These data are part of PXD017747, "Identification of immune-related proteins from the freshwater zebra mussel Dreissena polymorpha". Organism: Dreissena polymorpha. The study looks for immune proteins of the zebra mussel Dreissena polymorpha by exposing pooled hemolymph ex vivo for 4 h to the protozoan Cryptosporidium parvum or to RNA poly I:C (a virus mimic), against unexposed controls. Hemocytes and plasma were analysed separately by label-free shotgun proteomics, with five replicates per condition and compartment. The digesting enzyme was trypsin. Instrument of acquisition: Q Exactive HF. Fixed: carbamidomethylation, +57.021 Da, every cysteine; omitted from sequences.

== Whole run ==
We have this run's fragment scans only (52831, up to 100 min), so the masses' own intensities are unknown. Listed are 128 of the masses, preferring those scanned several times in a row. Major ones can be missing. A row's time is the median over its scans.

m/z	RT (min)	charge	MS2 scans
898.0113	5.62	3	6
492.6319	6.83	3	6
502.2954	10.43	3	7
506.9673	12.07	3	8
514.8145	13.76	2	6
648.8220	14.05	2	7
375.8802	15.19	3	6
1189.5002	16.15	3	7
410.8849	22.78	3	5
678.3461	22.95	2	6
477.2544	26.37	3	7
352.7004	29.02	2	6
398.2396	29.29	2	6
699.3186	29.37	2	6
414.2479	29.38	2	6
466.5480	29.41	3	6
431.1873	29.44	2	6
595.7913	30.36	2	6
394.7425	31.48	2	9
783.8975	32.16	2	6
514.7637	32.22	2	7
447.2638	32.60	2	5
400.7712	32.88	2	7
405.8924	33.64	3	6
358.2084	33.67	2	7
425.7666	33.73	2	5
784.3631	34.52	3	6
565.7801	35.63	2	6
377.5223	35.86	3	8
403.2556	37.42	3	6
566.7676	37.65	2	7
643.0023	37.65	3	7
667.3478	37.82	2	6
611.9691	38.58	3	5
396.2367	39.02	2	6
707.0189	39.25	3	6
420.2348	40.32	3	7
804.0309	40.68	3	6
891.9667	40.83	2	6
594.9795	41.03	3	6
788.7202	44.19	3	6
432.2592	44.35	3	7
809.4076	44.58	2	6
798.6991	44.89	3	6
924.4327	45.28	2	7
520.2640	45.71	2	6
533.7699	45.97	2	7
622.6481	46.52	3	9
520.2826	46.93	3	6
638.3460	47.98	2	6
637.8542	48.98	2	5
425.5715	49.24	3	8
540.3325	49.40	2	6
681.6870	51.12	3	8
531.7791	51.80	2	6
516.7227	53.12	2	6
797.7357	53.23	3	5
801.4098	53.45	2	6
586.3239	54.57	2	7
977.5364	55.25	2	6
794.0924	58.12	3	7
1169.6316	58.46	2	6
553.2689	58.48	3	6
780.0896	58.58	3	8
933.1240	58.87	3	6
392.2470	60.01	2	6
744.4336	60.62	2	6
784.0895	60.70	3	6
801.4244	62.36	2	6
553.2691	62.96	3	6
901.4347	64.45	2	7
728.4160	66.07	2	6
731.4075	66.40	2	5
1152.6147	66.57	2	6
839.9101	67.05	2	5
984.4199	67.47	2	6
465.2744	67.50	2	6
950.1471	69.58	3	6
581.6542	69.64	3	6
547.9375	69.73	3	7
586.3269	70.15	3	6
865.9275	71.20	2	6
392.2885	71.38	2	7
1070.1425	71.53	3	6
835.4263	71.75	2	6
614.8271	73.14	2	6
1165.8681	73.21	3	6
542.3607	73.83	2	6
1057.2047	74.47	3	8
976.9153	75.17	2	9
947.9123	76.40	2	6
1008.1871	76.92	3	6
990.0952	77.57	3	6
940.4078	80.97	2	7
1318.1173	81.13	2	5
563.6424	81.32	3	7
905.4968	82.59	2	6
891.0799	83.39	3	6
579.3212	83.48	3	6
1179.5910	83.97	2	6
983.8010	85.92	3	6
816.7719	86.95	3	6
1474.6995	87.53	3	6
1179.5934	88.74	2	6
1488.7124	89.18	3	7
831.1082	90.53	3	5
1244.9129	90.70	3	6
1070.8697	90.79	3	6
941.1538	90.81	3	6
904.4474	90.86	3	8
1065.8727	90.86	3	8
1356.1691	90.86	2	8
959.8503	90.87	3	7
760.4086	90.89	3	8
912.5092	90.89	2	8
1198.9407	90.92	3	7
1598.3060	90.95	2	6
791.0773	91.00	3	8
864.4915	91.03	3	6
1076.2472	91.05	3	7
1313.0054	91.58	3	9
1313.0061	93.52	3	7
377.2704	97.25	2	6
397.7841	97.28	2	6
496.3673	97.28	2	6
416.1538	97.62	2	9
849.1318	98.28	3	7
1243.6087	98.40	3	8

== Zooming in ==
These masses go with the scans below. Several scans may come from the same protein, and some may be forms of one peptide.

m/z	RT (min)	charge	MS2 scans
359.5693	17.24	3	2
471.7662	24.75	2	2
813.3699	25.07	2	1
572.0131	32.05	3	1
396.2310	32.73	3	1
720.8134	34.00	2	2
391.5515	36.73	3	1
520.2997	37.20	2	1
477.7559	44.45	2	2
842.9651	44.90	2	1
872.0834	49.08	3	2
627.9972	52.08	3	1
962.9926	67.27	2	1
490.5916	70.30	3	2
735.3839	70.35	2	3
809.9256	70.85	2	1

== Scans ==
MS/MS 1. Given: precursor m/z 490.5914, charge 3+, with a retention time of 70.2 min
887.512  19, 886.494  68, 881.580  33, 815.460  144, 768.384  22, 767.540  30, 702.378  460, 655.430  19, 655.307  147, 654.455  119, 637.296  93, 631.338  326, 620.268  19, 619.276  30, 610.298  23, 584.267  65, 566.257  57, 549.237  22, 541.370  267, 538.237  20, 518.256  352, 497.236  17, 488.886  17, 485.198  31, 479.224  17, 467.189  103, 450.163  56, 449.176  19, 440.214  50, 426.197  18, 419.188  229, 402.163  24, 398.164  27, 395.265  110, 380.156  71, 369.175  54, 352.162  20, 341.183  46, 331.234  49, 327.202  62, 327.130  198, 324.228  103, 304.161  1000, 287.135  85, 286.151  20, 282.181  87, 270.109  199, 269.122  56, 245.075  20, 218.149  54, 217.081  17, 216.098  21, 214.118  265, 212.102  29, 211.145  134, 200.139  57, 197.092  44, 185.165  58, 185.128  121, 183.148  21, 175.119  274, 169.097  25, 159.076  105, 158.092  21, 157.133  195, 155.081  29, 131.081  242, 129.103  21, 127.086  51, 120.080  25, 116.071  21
Proposed peptide: SAGPGDVAIALVDER
How sure: very high, 99%
Protein: Uncharacterized protein (DPMN_118122, A0A9D4JN80)
Peak identities:
- 175.119: y1
- 304.161: y2
- 419.188: y3
- 518.256: y4
- 631.338: y5
- 702.378: y6
- 815.460: y7
- 886.494: y8
- 159.076: b2
- 216.098: b3
- 485.198: b6
- 584.267: b7
- 655.307: b8
- 768.384: b9
- 158.092: y1-NH3
- 286.151: y2-H2O
- 287.135: y2-NH3
- 402.163: y3-NH3
- 352.162: b5-H2O
- 467.189: b6-H2O
- 566.257: b7-H2O
- 637.296: b8-H2O
- 131.081: a2
- 127.086: internal GP-CO
- 155.081: internal GP
- 157.133: internal AI-CO
- 185.128: internal AI
- 212.102: internal GPG
- 217.081: internal DE-CO
- 245.075: internal DE
- 270.109: internal PGD
- 327.130: internal GPGD
- 369.175: internal PGDV
- 440.214: internal PGDVA

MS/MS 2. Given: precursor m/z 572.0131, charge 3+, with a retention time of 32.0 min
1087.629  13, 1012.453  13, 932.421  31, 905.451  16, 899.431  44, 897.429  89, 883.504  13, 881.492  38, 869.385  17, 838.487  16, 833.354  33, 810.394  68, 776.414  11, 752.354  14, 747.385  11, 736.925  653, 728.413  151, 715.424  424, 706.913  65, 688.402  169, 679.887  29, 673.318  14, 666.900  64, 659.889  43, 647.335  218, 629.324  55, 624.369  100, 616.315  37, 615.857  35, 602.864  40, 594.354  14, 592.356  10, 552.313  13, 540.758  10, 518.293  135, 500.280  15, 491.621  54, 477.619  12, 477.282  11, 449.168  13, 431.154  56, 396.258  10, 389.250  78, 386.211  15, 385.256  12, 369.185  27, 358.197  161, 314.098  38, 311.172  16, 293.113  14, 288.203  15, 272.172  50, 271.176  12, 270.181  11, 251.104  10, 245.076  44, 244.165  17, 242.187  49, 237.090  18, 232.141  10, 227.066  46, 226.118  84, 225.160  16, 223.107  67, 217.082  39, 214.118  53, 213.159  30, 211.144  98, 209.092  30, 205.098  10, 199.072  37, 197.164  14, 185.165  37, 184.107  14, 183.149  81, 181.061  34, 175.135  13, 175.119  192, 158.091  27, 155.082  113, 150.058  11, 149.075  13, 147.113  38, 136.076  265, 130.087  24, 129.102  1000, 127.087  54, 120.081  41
Proposed peptide: LKPGAPLRPK(+43.01)LNPNR
How sure: high, 85%
Protein: Uncharacterized protein (DPMN_118122, A0A9D4JN80)
Peak identities:
- 175.119: y1
- 386.211: y3
- 881.492: y7
- 624.369: y10²⁺
- 659.889: y11²⁺
- 688.402: y12²⁺
- 736.925: y13²⁺
- 491.621: y13³⁺
- 242.187: b2
- 396.258: b4
- 158.091: y1-NH3
- 369.185: y3-NH3
- 615.857: y10-NH3²⁺
- 679.887: y12-NH3²⁺
- 728.413: y13-NH3²⁺
- 225.160: b2-NH3
- 226.118: internal PGA
- 592.356: internal PGAPLR

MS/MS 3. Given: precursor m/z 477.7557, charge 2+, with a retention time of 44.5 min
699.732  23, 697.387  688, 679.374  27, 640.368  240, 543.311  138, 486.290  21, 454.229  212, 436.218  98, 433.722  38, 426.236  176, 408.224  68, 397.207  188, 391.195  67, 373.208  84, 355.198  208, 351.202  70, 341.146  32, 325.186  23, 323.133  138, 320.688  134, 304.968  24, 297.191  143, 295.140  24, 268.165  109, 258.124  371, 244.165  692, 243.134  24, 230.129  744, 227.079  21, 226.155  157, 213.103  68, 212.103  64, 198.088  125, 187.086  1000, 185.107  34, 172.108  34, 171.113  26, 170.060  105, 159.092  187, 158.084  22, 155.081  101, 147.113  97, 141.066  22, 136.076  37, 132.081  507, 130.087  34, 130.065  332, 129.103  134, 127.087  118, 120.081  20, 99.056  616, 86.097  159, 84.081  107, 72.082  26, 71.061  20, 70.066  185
Proposed peptide: AWGPGLEPK
How sure: very high, 99%
Protein: Uncharacterized protein (DPMN_118122, A0A9D4JN80)
Peak identities:
- 147.113: y1
- 244.165: y2
- 373.208: y3
- 486.290: y4
- 543.311: y5
- 640.368: y6
- 320.688: y6²⁺
- 697.387: y7
- 258.124: b2
- 129.103: y1-H2O
- 130.087: y1-NH3
- 226.155: y2-H2O
- 355.198: y3-H2O
- 679.374: y7-H2O
- 433.722: y8-NH3²⁺
- 230.129: a2
- 127.087: internal GP-CO
- 155.081: internal GP
- 171.113: internal GL
- 212.103: internal GPG
- 243.134: internal LE
- 268.165: internal PGL
- 325.186: internal GPGL
- 397.207: internal PGLE
- 70.066: P immonium
- 84.081: K-NH3 immonium
- 86.097: L/I immonium
- 159.092: W immonium

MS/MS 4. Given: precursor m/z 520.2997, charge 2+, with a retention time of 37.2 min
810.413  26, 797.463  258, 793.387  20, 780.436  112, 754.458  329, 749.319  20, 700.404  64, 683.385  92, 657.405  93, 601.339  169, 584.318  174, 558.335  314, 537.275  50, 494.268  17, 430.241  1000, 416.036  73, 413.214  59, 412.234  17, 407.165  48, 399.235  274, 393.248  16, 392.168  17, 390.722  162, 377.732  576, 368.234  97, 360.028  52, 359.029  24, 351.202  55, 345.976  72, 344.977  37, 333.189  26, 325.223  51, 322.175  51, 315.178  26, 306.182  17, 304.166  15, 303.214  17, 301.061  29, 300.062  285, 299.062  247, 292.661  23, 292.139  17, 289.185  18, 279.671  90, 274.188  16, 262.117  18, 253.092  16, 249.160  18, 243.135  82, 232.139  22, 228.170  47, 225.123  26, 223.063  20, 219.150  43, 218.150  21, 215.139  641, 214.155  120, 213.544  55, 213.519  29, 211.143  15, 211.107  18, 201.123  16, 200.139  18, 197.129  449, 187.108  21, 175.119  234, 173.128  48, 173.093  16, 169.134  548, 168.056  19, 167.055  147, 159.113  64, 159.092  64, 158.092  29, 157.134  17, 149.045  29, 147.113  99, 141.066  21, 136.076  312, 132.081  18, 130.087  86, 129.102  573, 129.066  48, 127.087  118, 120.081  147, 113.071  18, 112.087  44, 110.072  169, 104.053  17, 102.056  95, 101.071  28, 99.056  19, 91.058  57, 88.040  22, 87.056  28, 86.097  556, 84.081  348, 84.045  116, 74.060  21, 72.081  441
Proposed peptide: ELPVK(+43.01)PTGR
How sure: high, 85%
Protein: Uncharacterized protein (DPMN_118122, A0A9D4JN80)
Peak identities:
- 175.119: y1
- 232.139: y2
- 333.189: y3
- 430.241: y4
- 601.339: y5
- 700.404: y6
- 797.463: y7
- 399.235: y7²⁺
- 243.135: b2
- 158.092: y1-NH3
- 315.178: y3-H2O
- 412.234: y4-H2O
- 413.214: y4-NH3
- 584.318: y5-NH3
- 292.661: y5-NH3²⁺
- 683.385: y6-NH3
- 780.436: y7-NH3
- 390.722: y7-NH3²⁺
- 225.123: b2-H2O
- 322.175: b3-H2O
- 102.056: a1
- 215.139: a2
- 169.134: internal PV-CO
- 197.129: internal PV
- 211.143: internal LP
- 72.081: V immonium
- 74.060: T immonium
- 84.045: E-H2O immonium
- 86.097: L/I immonium
- 112.087: R-NH3 immonium

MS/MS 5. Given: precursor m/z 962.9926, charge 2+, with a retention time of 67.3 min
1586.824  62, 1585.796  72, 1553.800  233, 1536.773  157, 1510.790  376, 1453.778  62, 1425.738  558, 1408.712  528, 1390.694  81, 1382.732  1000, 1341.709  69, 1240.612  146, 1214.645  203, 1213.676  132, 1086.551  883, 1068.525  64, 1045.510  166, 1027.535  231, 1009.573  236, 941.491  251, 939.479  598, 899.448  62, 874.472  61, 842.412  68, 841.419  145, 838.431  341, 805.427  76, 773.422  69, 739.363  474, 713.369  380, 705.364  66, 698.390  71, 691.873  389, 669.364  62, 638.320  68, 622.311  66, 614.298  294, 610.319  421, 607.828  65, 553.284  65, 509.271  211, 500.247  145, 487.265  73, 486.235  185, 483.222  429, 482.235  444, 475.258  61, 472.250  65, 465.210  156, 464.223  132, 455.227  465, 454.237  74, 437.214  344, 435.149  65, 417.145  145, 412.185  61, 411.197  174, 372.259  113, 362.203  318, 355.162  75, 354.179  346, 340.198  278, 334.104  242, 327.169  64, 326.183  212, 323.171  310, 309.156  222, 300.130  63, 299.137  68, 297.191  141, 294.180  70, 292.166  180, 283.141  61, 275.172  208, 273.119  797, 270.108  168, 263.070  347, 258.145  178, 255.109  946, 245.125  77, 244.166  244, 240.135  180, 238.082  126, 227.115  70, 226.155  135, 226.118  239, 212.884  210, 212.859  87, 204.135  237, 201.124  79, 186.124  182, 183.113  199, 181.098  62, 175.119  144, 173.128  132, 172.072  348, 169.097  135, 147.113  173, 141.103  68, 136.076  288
Proposed peptide: unidentified

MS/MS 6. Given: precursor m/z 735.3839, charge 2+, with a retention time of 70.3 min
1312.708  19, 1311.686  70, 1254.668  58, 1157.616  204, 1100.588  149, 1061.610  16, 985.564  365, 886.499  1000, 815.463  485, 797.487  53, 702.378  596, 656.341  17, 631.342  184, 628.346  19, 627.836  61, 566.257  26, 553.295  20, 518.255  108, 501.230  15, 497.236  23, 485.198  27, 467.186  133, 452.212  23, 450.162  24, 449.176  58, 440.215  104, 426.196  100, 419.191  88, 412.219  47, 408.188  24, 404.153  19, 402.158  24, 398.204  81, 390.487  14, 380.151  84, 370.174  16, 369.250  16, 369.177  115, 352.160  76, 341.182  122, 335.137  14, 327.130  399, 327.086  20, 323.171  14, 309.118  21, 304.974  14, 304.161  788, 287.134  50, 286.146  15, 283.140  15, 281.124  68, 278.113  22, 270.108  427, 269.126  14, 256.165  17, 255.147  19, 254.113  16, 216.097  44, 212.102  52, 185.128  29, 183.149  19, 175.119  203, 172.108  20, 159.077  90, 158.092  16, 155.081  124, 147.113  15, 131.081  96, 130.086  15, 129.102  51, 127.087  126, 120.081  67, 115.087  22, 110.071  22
The same neutral mass as scan 1, at another charge and at about the same time. Shared peaks include scan 1's y1, y2, y3, y4, y5, y6, y7 and y8.
Proposed peptide: SAGPGDVAIALVDER
How sure: very high, 99%
Protein: Uncharacterized protein (DPMN_118122, A0A9D4JN80)
Peak identities:
- 175.119: y1
- 304.161: y2
- 419.191: y3
- 518.255: y4
- 631.342: y5
- 702.378: y6
- 815.463: y7
- 886.499: y8
- 985.564: y9
- 1100.588: y10
- 1157.616: y11
- 1254.668: y12
- 627.836: y12²⁺
- 1311.686: y13
- 656.341: y13²⁺
- 159.077: b2
- 216.097: b3
- 370.174: b5
- 485.198: b6
- 158.092: y1-NH3
- 286.146: y2-H2O
- 287.134: y2-NH3
- 402.158: y3-NH3
- 501.230: y4-NH3
- 352.160: b5-H2O
- 467.186: b6-H2O
- 566.257: b7-H2O
- 131.081: a2
- 127.087: internal GP-CO
- 155.081: internal GP
- 185.128: internal AI
- 212.102: internal GPG
- 256.165: internal AIA
- 270.108: internal PGD
- 283.140: internal AGPG
- 327.130: internal GPGD
- 369.177: internal PGDV
- 369.250: internal AIAL
- 440.215: internal PGDVA
- 553.295: internal PGDVAI

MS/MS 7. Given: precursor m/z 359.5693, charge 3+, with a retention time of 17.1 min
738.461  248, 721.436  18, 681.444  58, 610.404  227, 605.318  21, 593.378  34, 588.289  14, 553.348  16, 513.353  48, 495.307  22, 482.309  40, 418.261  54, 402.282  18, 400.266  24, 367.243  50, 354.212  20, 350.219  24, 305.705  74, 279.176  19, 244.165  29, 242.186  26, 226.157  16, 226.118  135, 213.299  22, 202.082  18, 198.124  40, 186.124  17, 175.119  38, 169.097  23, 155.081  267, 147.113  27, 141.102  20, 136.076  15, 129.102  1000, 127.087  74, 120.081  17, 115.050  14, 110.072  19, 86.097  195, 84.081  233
Relative to scan 2, the neutral mass is about 637.33 Da lighter. Shared peaks include scan 2's b2. Shifted by that mass, divided by the ion's charge: that scan's y7 to 244.165 (y2 here), y10²⁺ to 305.705 (y5²⁺ here), y13²⁺ to 418.261 (y8²⁺ here), y13³⁺ to 279.176 (y8³⁺ here).
Proposed peptide: LKPGAPLRPK
How sure: very high, 99%
Protein: Uncharacterized protein (DPMN_118122, A0A9D4JN80)
Peak identities:
- 147.113: y1
- 244.165: y2
- 400.266: y3
- 513.353: y4
- 610.404: y5
- 305.705: y5²⁺
- 681.444: y6
- 738.461: y7
- 418.261: y8²⁺
- 279.176: y8³⁺
- 482.309: y9²⁺
- 242.186: b2
- 129.102: y1-H2O
- 226.157: y2-H2O
- 593.378: y5-NH3
- 721.436: y7-NH3
- 226.118: internal PGA
- 354.212: internal KPGA
- 367.243: internal PLR
- 84.081: K-NH3 immonium
- 86.097: L/I immonium

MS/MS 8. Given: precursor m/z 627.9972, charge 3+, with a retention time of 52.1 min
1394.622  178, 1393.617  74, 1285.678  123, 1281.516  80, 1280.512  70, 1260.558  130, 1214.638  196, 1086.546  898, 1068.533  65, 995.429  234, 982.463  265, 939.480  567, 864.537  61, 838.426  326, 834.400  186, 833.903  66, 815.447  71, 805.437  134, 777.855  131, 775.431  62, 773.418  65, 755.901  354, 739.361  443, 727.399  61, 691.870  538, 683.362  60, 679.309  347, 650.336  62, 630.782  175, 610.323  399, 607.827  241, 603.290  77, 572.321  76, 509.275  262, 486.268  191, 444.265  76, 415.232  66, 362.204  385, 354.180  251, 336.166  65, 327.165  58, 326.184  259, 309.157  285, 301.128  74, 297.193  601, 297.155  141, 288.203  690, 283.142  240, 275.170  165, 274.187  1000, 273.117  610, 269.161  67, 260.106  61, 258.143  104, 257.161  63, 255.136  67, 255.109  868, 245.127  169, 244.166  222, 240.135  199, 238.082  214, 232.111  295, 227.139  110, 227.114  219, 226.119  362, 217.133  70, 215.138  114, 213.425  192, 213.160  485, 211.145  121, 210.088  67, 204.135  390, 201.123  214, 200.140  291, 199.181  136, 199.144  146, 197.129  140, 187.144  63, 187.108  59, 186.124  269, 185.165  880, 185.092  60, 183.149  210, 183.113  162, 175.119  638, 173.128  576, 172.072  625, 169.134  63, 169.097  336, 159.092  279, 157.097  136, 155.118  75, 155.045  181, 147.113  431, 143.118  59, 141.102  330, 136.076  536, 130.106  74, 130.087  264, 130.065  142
Proposed peptide: GNTVGAPAKFTVETFSAGK
How sure: very high, 99%
Protein: Uncharacterized protein (DPMN_118122, A0A9D4JN80)
Peak identities:
- 147.113: y1
- 204.135: y2
- 275.170: y3
- 362.204: y4
- 509.275: y5
- 255.136: y5²⁺
- 610.323: y6
- 739.361: y7
- 838.426: y8
- 939.480: y9
- 1086.546: y10
- 1214.638: y11
- 607.827: y11²⁺
- 1285.678: y12
- 691.870: y13²⁺
- 727.399: y14²⁺
- 755.901: y15²⁺
- 805.437: y16²⁺
- 172.072: b2
- 273.117: b3
- 572.321: b12²⁺
- 130.087: y1-NH3
- 186.124: y2-H2O
- 187.108: y2-NH3
- 257.161: y3-H2O
- 258.143: y3-NH3
- 297.155: y6-NH3²⁺
- 1068.533: y10-H2O
- 683.362: y13-NH3²⁺
- 155.045: b2-NH3
- 255.109: b3-H2O
- 354.180: b4-H2O
- 650.336: b8-H2O
- 245.127: a3
- 226.119: internal GAP
- 240.135: internal APA
- 297.193: internal PAK

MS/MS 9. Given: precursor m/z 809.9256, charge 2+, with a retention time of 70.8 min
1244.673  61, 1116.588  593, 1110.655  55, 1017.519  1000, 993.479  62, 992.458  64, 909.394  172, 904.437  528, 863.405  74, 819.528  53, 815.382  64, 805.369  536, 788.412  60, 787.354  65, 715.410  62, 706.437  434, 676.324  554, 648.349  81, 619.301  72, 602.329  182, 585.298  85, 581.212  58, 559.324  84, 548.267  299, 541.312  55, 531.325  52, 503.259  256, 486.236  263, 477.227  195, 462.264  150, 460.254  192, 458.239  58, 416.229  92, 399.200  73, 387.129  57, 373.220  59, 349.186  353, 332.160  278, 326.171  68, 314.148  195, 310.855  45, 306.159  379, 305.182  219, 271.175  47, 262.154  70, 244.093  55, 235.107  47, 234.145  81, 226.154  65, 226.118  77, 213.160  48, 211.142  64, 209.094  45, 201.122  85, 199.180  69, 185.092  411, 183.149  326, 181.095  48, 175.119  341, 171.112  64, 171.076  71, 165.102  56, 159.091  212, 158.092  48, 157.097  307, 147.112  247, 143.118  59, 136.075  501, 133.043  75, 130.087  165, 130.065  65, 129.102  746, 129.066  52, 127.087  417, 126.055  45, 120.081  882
Proposed peptide: SPFK(+43.01)VLVEGAAGDASK
How sure: high, 90%
Protein: Uncharacterized protein (DPMN_118122, A0A9D4JN80)
Peak identities:
- 147.112: y1
- 234.145: y2
- 305.182: y3
- 477.227: y5
- 548.267: y6
- 619.301: y7
- 676.324: y8
- 805.369: y9
- 904.437: y10
- 1017.519: y11
- 1116.588: y12
- 185.092: b2
- 332.160: b3
- 503.259: b4
- 602.329: b5
- 715.410: b6
- 129.102: y1-H2O
- 130.087: y1-NH3
- 787.354: y9-H2O
- 314.148: b3-H2O
- 486.236: b4-NH3
- 585.298: b5-NH3
- 157.097: a2
- 129.066: internal GA
- 213.160: internal VL
- 244.093: internal AGD
- 271.175: internal K(+43.01)V
- 416.229: internal PFK(+43.01)
- 531.325: internal FK(+43.01)VL
- 120.081: F immonium

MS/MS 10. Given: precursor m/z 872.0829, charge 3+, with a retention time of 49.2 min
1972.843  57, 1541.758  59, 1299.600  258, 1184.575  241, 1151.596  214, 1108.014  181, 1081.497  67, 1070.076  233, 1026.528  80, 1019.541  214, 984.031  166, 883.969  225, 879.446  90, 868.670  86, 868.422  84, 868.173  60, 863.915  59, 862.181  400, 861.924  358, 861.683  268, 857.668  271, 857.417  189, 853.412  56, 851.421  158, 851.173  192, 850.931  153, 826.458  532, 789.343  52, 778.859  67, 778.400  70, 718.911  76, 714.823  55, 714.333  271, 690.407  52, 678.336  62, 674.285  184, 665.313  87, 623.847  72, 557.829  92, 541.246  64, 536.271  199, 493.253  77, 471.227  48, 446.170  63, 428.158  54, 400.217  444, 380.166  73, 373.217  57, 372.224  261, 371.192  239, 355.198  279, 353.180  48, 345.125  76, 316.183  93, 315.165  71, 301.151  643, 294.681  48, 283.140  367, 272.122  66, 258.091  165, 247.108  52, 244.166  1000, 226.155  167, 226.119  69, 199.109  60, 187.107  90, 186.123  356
Proposed peptide: GKDVPCSTIDNKDGTFTIEYEPK
How sure: very high, 98%
Protein: Uncharacterized protein (DPMN_118122, A0A9D4JN80)
Peak identities:
- 244.166: y2
- 187.107: y3²⁺
- 536.271: y4
- 665.313: y5
- 778.400: y6
- 879.446: y7
- 1184.575: y10
- 1299.600: y11
- 1541.758: y13
- 1108.014: y19²⁺
- 186.123: b2
- 301.151: b3
- 400.217: b4
- 226.155: y2-H2O
- 355.198: y3-H2O
- 283.140: b3-H2O
- 471.227: b9-NH3²⁺
- 372.224: a4
- 345.125: internal PCS
- 446.170: internal PCST
- 674.285: internal PCSTID

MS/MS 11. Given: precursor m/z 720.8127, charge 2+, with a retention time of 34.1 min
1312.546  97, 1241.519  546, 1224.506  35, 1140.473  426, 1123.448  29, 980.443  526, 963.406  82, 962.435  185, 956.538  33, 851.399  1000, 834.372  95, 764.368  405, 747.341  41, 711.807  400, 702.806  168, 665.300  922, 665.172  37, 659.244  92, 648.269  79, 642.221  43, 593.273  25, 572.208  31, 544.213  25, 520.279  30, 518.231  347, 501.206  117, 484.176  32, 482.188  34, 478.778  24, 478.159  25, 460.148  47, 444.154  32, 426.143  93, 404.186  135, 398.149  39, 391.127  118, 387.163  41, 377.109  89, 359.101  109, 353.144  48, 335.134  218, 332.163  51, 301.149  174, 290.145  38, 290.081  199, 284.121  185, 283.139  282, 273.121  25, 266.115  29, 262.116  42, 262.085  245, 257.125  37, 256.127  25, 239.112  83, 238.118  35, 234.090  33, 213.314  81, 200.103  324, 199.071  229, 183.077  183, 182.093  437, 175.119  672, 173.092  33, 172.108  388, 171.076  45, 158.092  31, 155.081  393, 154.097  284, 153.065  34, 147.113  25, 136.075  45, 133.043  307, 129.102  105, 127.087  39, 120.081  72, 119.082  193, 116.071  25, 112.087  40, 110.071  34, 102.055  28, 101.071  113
Proposed peptide: QATCESVFNNDR
How sure: very high, 99%
Protein: Uncharacterized protein (DPMN_118122, A0A9D4JN80)
Peak identities:
- 175.119: y1
- 290.145: y2
- 404.186: y3
- 518.231: y4
- 665.300: y5
- 764.368: y6
- 851.399: y7
- 980.443: y8
- 1140.473: y9
- 1241.519: y10
- 1312.546: y11
- 200.103: b2
- 301.149: b3
- 158.092: y1-NH3
- 273.121: y2-NH3
- 387.163: y3-NH3
- 501.206: y4-NH3
- 648.269: y5-NH3
- 747.341: y6-NH3
- 834.372: y7-NH3
- 962.435: y8-H2O
- 963.406: y8-NH3
- 1123.448: y9-NH3
- 182.093: b2-H2O
- 183.077: b2-NH3
- 283.139: b3-H2O
- 284.121: b3-NH3
- 444.154: b4-NH3
- 572.208: b5-H2O
- 659.244: b6-H2O
- 101.071: a1
- 172.108: a2
- 711.807: precursor-H2O²⁺
- 155.081: internal AT-H2O
- 173.092: internal AT
- 234.090: internal TC-CO
- 262.085: internal TC
- 262.116: internal FN
- 290.081: internal CE
- 359.101: internal CES-H2O
- 377.109: internal CES
- 391.127: internal TCE
- 478.159: internal TCES
- 102.055: E immonium
- 112.087: R-NH3 immonium
- 120.081: F immonium
- 133.043: C(cam) immonium

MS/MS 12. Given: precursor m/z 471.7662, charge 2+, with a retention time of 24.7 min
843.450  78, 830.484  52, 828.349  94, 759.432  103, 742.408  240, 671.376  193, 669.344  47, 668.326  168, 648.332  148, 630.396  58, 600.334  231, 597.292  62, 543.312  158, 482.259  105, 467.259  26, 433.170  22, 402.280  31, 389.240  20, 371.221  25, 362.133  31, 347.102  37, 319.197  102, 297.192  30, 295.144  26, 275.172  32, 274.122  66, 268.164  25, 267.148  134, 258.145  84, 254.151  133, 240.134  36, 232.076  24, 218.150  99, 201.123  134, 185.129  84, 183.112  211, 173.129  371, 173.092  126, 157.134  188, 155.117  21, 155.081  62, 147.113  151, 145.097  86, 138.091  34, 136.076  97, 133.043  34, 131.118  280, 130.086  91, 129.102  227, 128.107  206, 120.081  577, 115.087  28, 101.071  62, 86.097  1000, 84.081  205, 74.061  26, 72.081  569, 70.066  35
Proposed peptide: VTAAGPGLEK
How sure: very high, 99%
Protein: Uncharacterized protein (DPMN_118122, A0A9D4JN80)
Peak identities:
- 147.113: y1
- 389.240: y3
- 543.312: y5
- 600.334: y6
- 671.376: y7
- 742.408: y8
- 843.450: y9
- 201.123: b2
- 129.102: y1-H2O
- 130.086: y1-NH3
- 258.145: y2-H2O
- 183.112: b2-H2O
- 254.151: b3-H2O
- 173.129: a2
- 145.097: internal TA-CO
- 155.081: internal GP
- 173.092: internal TA
- 268.164: internal PGL
- 70.066: P immonium
- 72.081: V immonium
- 74.061: T immonium
- 84.081: K-NH3 immonium
- 86.097: L/I immonium

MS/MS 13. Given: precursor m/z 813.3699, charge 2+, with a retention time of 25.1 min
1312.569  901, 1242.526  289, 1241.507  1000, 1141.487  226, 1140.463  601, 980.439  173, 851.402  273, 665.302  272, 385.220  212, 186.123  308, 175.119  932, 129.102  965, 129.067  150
Relative to scan 11, this peptide measures about 185.11 Da heavier. Recurring here: scan 11's y1, y5, y7, y8, y9, y10 and y11. Shifted by that mass: scan 11's b2 to 385.220 (b4 here).
Proposed peptide: GKQATCESVFNNDR
How sure: very high, 99%
Protein: Uncharacterized protein (DPMN_118122, A0A9D4JN80)
Peak identities:
- 175.119: y1
- 665.302: y5
- 851.402: y7
- 980.439: y8
- 1140.463: y9
- 1241.507: y10
- 1312.569: y11
- 186.123: b2
- 385.220: b4

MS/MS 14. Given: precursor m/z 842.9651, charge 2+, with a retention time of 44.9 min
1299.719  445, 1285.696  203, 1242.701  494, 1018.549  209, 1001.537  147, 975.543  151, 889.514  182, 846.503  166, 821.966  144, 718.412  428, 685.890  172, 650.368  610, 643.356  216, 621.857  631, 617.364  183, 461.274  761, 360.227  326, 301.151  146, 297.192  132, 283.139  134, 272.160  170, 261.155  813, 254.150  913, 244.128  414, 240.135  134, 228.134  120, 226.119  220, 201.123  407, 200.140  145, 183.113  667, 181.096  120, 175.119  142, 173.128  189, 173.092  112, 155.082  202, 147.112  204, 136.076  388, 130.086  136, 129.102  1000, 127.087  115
Proposed peptide: no reliable match

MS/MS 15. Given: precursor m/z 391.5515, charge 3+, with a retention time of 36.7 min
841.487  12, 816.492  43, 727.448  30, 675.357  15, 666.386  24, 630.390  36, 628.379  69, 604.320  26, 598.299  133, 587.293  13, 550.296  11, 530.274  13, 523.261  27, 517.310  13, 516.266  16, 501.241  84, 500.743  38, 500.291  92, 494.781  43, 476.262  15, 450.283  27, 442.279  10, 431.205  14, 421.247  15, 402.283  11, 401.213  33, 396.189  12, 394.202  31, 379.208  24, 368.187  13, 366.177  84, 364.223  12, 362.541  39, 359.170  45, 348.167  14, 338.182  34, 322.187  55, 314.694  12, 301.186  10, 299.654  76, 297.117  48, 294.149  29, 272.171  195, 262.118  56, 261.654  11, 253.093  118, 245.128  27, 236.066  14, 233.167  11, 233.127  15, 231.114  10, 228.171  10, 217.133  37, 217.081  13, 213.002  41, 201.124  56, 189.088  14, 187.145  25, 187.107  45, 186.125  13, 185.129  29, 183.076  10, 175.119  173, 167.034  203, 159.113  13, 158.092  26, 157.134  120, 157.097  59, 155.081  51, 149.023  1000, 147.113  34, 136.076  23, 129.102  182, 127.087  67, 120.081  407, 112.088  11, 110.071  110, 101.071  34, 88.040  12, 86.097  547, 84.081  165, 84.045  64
Proposed peptide: SPFNVKVEPR
How sure: very high, 99%
Protein: Uncharacterized protein (DPMN_118122, A0A9D4JN80)
Peak identities:
- 175.119: y1
- 272.171: y2
- 401.213: y3
- 628.379: y5
- 314.694: y5²⁺
- 727.448: y6
- 364.223: y6²⁺
- 841.487: y7
- 421.247: y7²⁺
- 494.781: y8²⁺
- 362.541: y9³⁺
- 158.092: y1-NH3
- 157.097: a2
- 359.170: internal PFN
- 84.045: E-H2O immonium
- 84.081: K-NH3 immonium
- 112.088: R-NH3 immonium
- 120.081: F immonium

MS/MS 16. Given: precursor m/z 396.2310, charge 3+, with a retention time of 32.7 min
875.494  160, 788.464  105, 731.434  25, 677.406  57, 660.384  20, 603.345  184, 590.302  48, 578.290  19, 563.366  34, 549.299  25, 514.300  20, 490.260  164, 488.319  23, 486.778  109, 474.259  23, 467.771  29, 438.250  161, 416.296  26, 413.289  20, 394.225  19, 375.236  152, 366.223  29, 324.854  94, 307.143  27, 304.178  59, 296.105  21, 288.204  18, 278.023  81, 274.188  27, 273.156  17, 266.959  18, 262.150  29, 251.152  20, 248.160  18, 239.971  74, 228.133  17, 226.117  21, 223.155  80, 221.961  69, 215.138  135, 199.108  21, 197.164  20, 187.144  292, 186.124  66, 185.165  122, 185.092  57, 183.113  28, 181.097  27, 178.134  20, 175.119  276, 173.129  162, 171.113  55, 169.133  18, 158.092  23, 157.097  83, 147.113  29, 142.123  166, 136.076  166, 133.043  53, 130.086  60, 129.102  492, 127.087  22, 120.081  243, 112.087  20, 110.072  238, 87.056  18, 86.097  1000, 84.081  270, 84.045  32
Proposed peptide: ITPSGKIDLSR
How sure: very high, 99%
Protein: Uncharacterized protein (DPMN_118122, A0A9D4JN80)
Peak identities:
- 175.119: y1
- 262.150: y2
- 375.236: y3
- 490.260: y4
- 603.345: y5
- 731.434: y6
- 366.223: y6²⁺
- 788.464: y7
- 875.494: y8
- 438.250: y8²⁺
- 486.778: y9²⁺
- 324.854: y9³⁺
- 215.138: b2
- 158.092: y1-NH3
- 187.144: a2
- 157.097: internal PS-CO
- 171.113: internal TP-CO
- 181.097: internal TP-H2O
- 185.092: internal PS
- 186.124: internal GK
- 199.108: internal TP
- 273.156: internal SGK
- 84.081: K-NH3 immonium
- 86.097: L/I immonium
- 112.087: R-NH3 immonium

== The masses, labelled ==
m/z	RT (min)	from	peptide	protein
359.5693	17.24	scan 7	LKPGAPLRPK	Uncharacterized protein (A0A9D4JN80)
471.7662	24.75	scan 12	VTAAGPGLEK	Uncharacterized protein (A0A9D4JN80)
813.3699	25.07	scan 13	GKQATCESVFNNDR	Uncharacterized protein (A0A9D4JN80)
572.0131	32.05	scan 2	LKPGAPLRPK(+43.01)LNPNR	Uncharacterized protein (A0A9D4JN80)
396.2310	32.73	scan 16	ITPSGKIDLSR	Uncharacterized protein (A0A9D4JN80)
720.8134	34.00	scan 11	QATCESVFNNDR	Uncharacterized protein (A0A9D4JN80)
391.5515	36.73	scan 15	SPFNVKVEPR	Uncharacterized protein (A0A9D4JN80)
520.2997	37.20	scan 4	ELPVK(+43.01)PTGR	Uncharacterized protein (A0A9D4JN80)
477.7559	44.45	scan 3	AWGPGLEPK	Uncharacterized protein (A0A9D4JN80)
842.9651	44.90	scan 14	unknown	-
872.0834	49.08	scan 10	GKDVPCSTIDNKDGTFTIEYEPK	Uncharacterized protein (A0A9D4JN80)
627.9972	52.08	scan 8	GNTVGAPAKFTVETFSAGK	Uncharacterized protein (A0A9D4JN80)
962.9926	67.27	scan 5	unknown	-
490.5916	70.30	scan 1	SAGPGDVAIALVDER	Uncharacterized protein (A0A9D4JN80)
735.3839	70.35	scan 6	SAGPGDVAIALVDER	Uncharacterized protein (A0A9D4JN80)
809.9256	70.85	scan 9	SPFK(+43.01)VLVEGAAGDASK	Uncharacterized protein (A0A9D4JN80)

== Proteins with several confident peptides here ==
- Scans 1, 2, 3, 4, 6, 7, 8, 9, 10, 11, 12, 13, 15 and 16: 13 peptides of Uncharacterized protein (DPMN_118122, A0A9D4JN80). These scans cover residues 42-56, 59-86, 98-111, 141-166, 572-609, 2186-2195, 2340-2348 and 2477-2487 of its 3838 residues.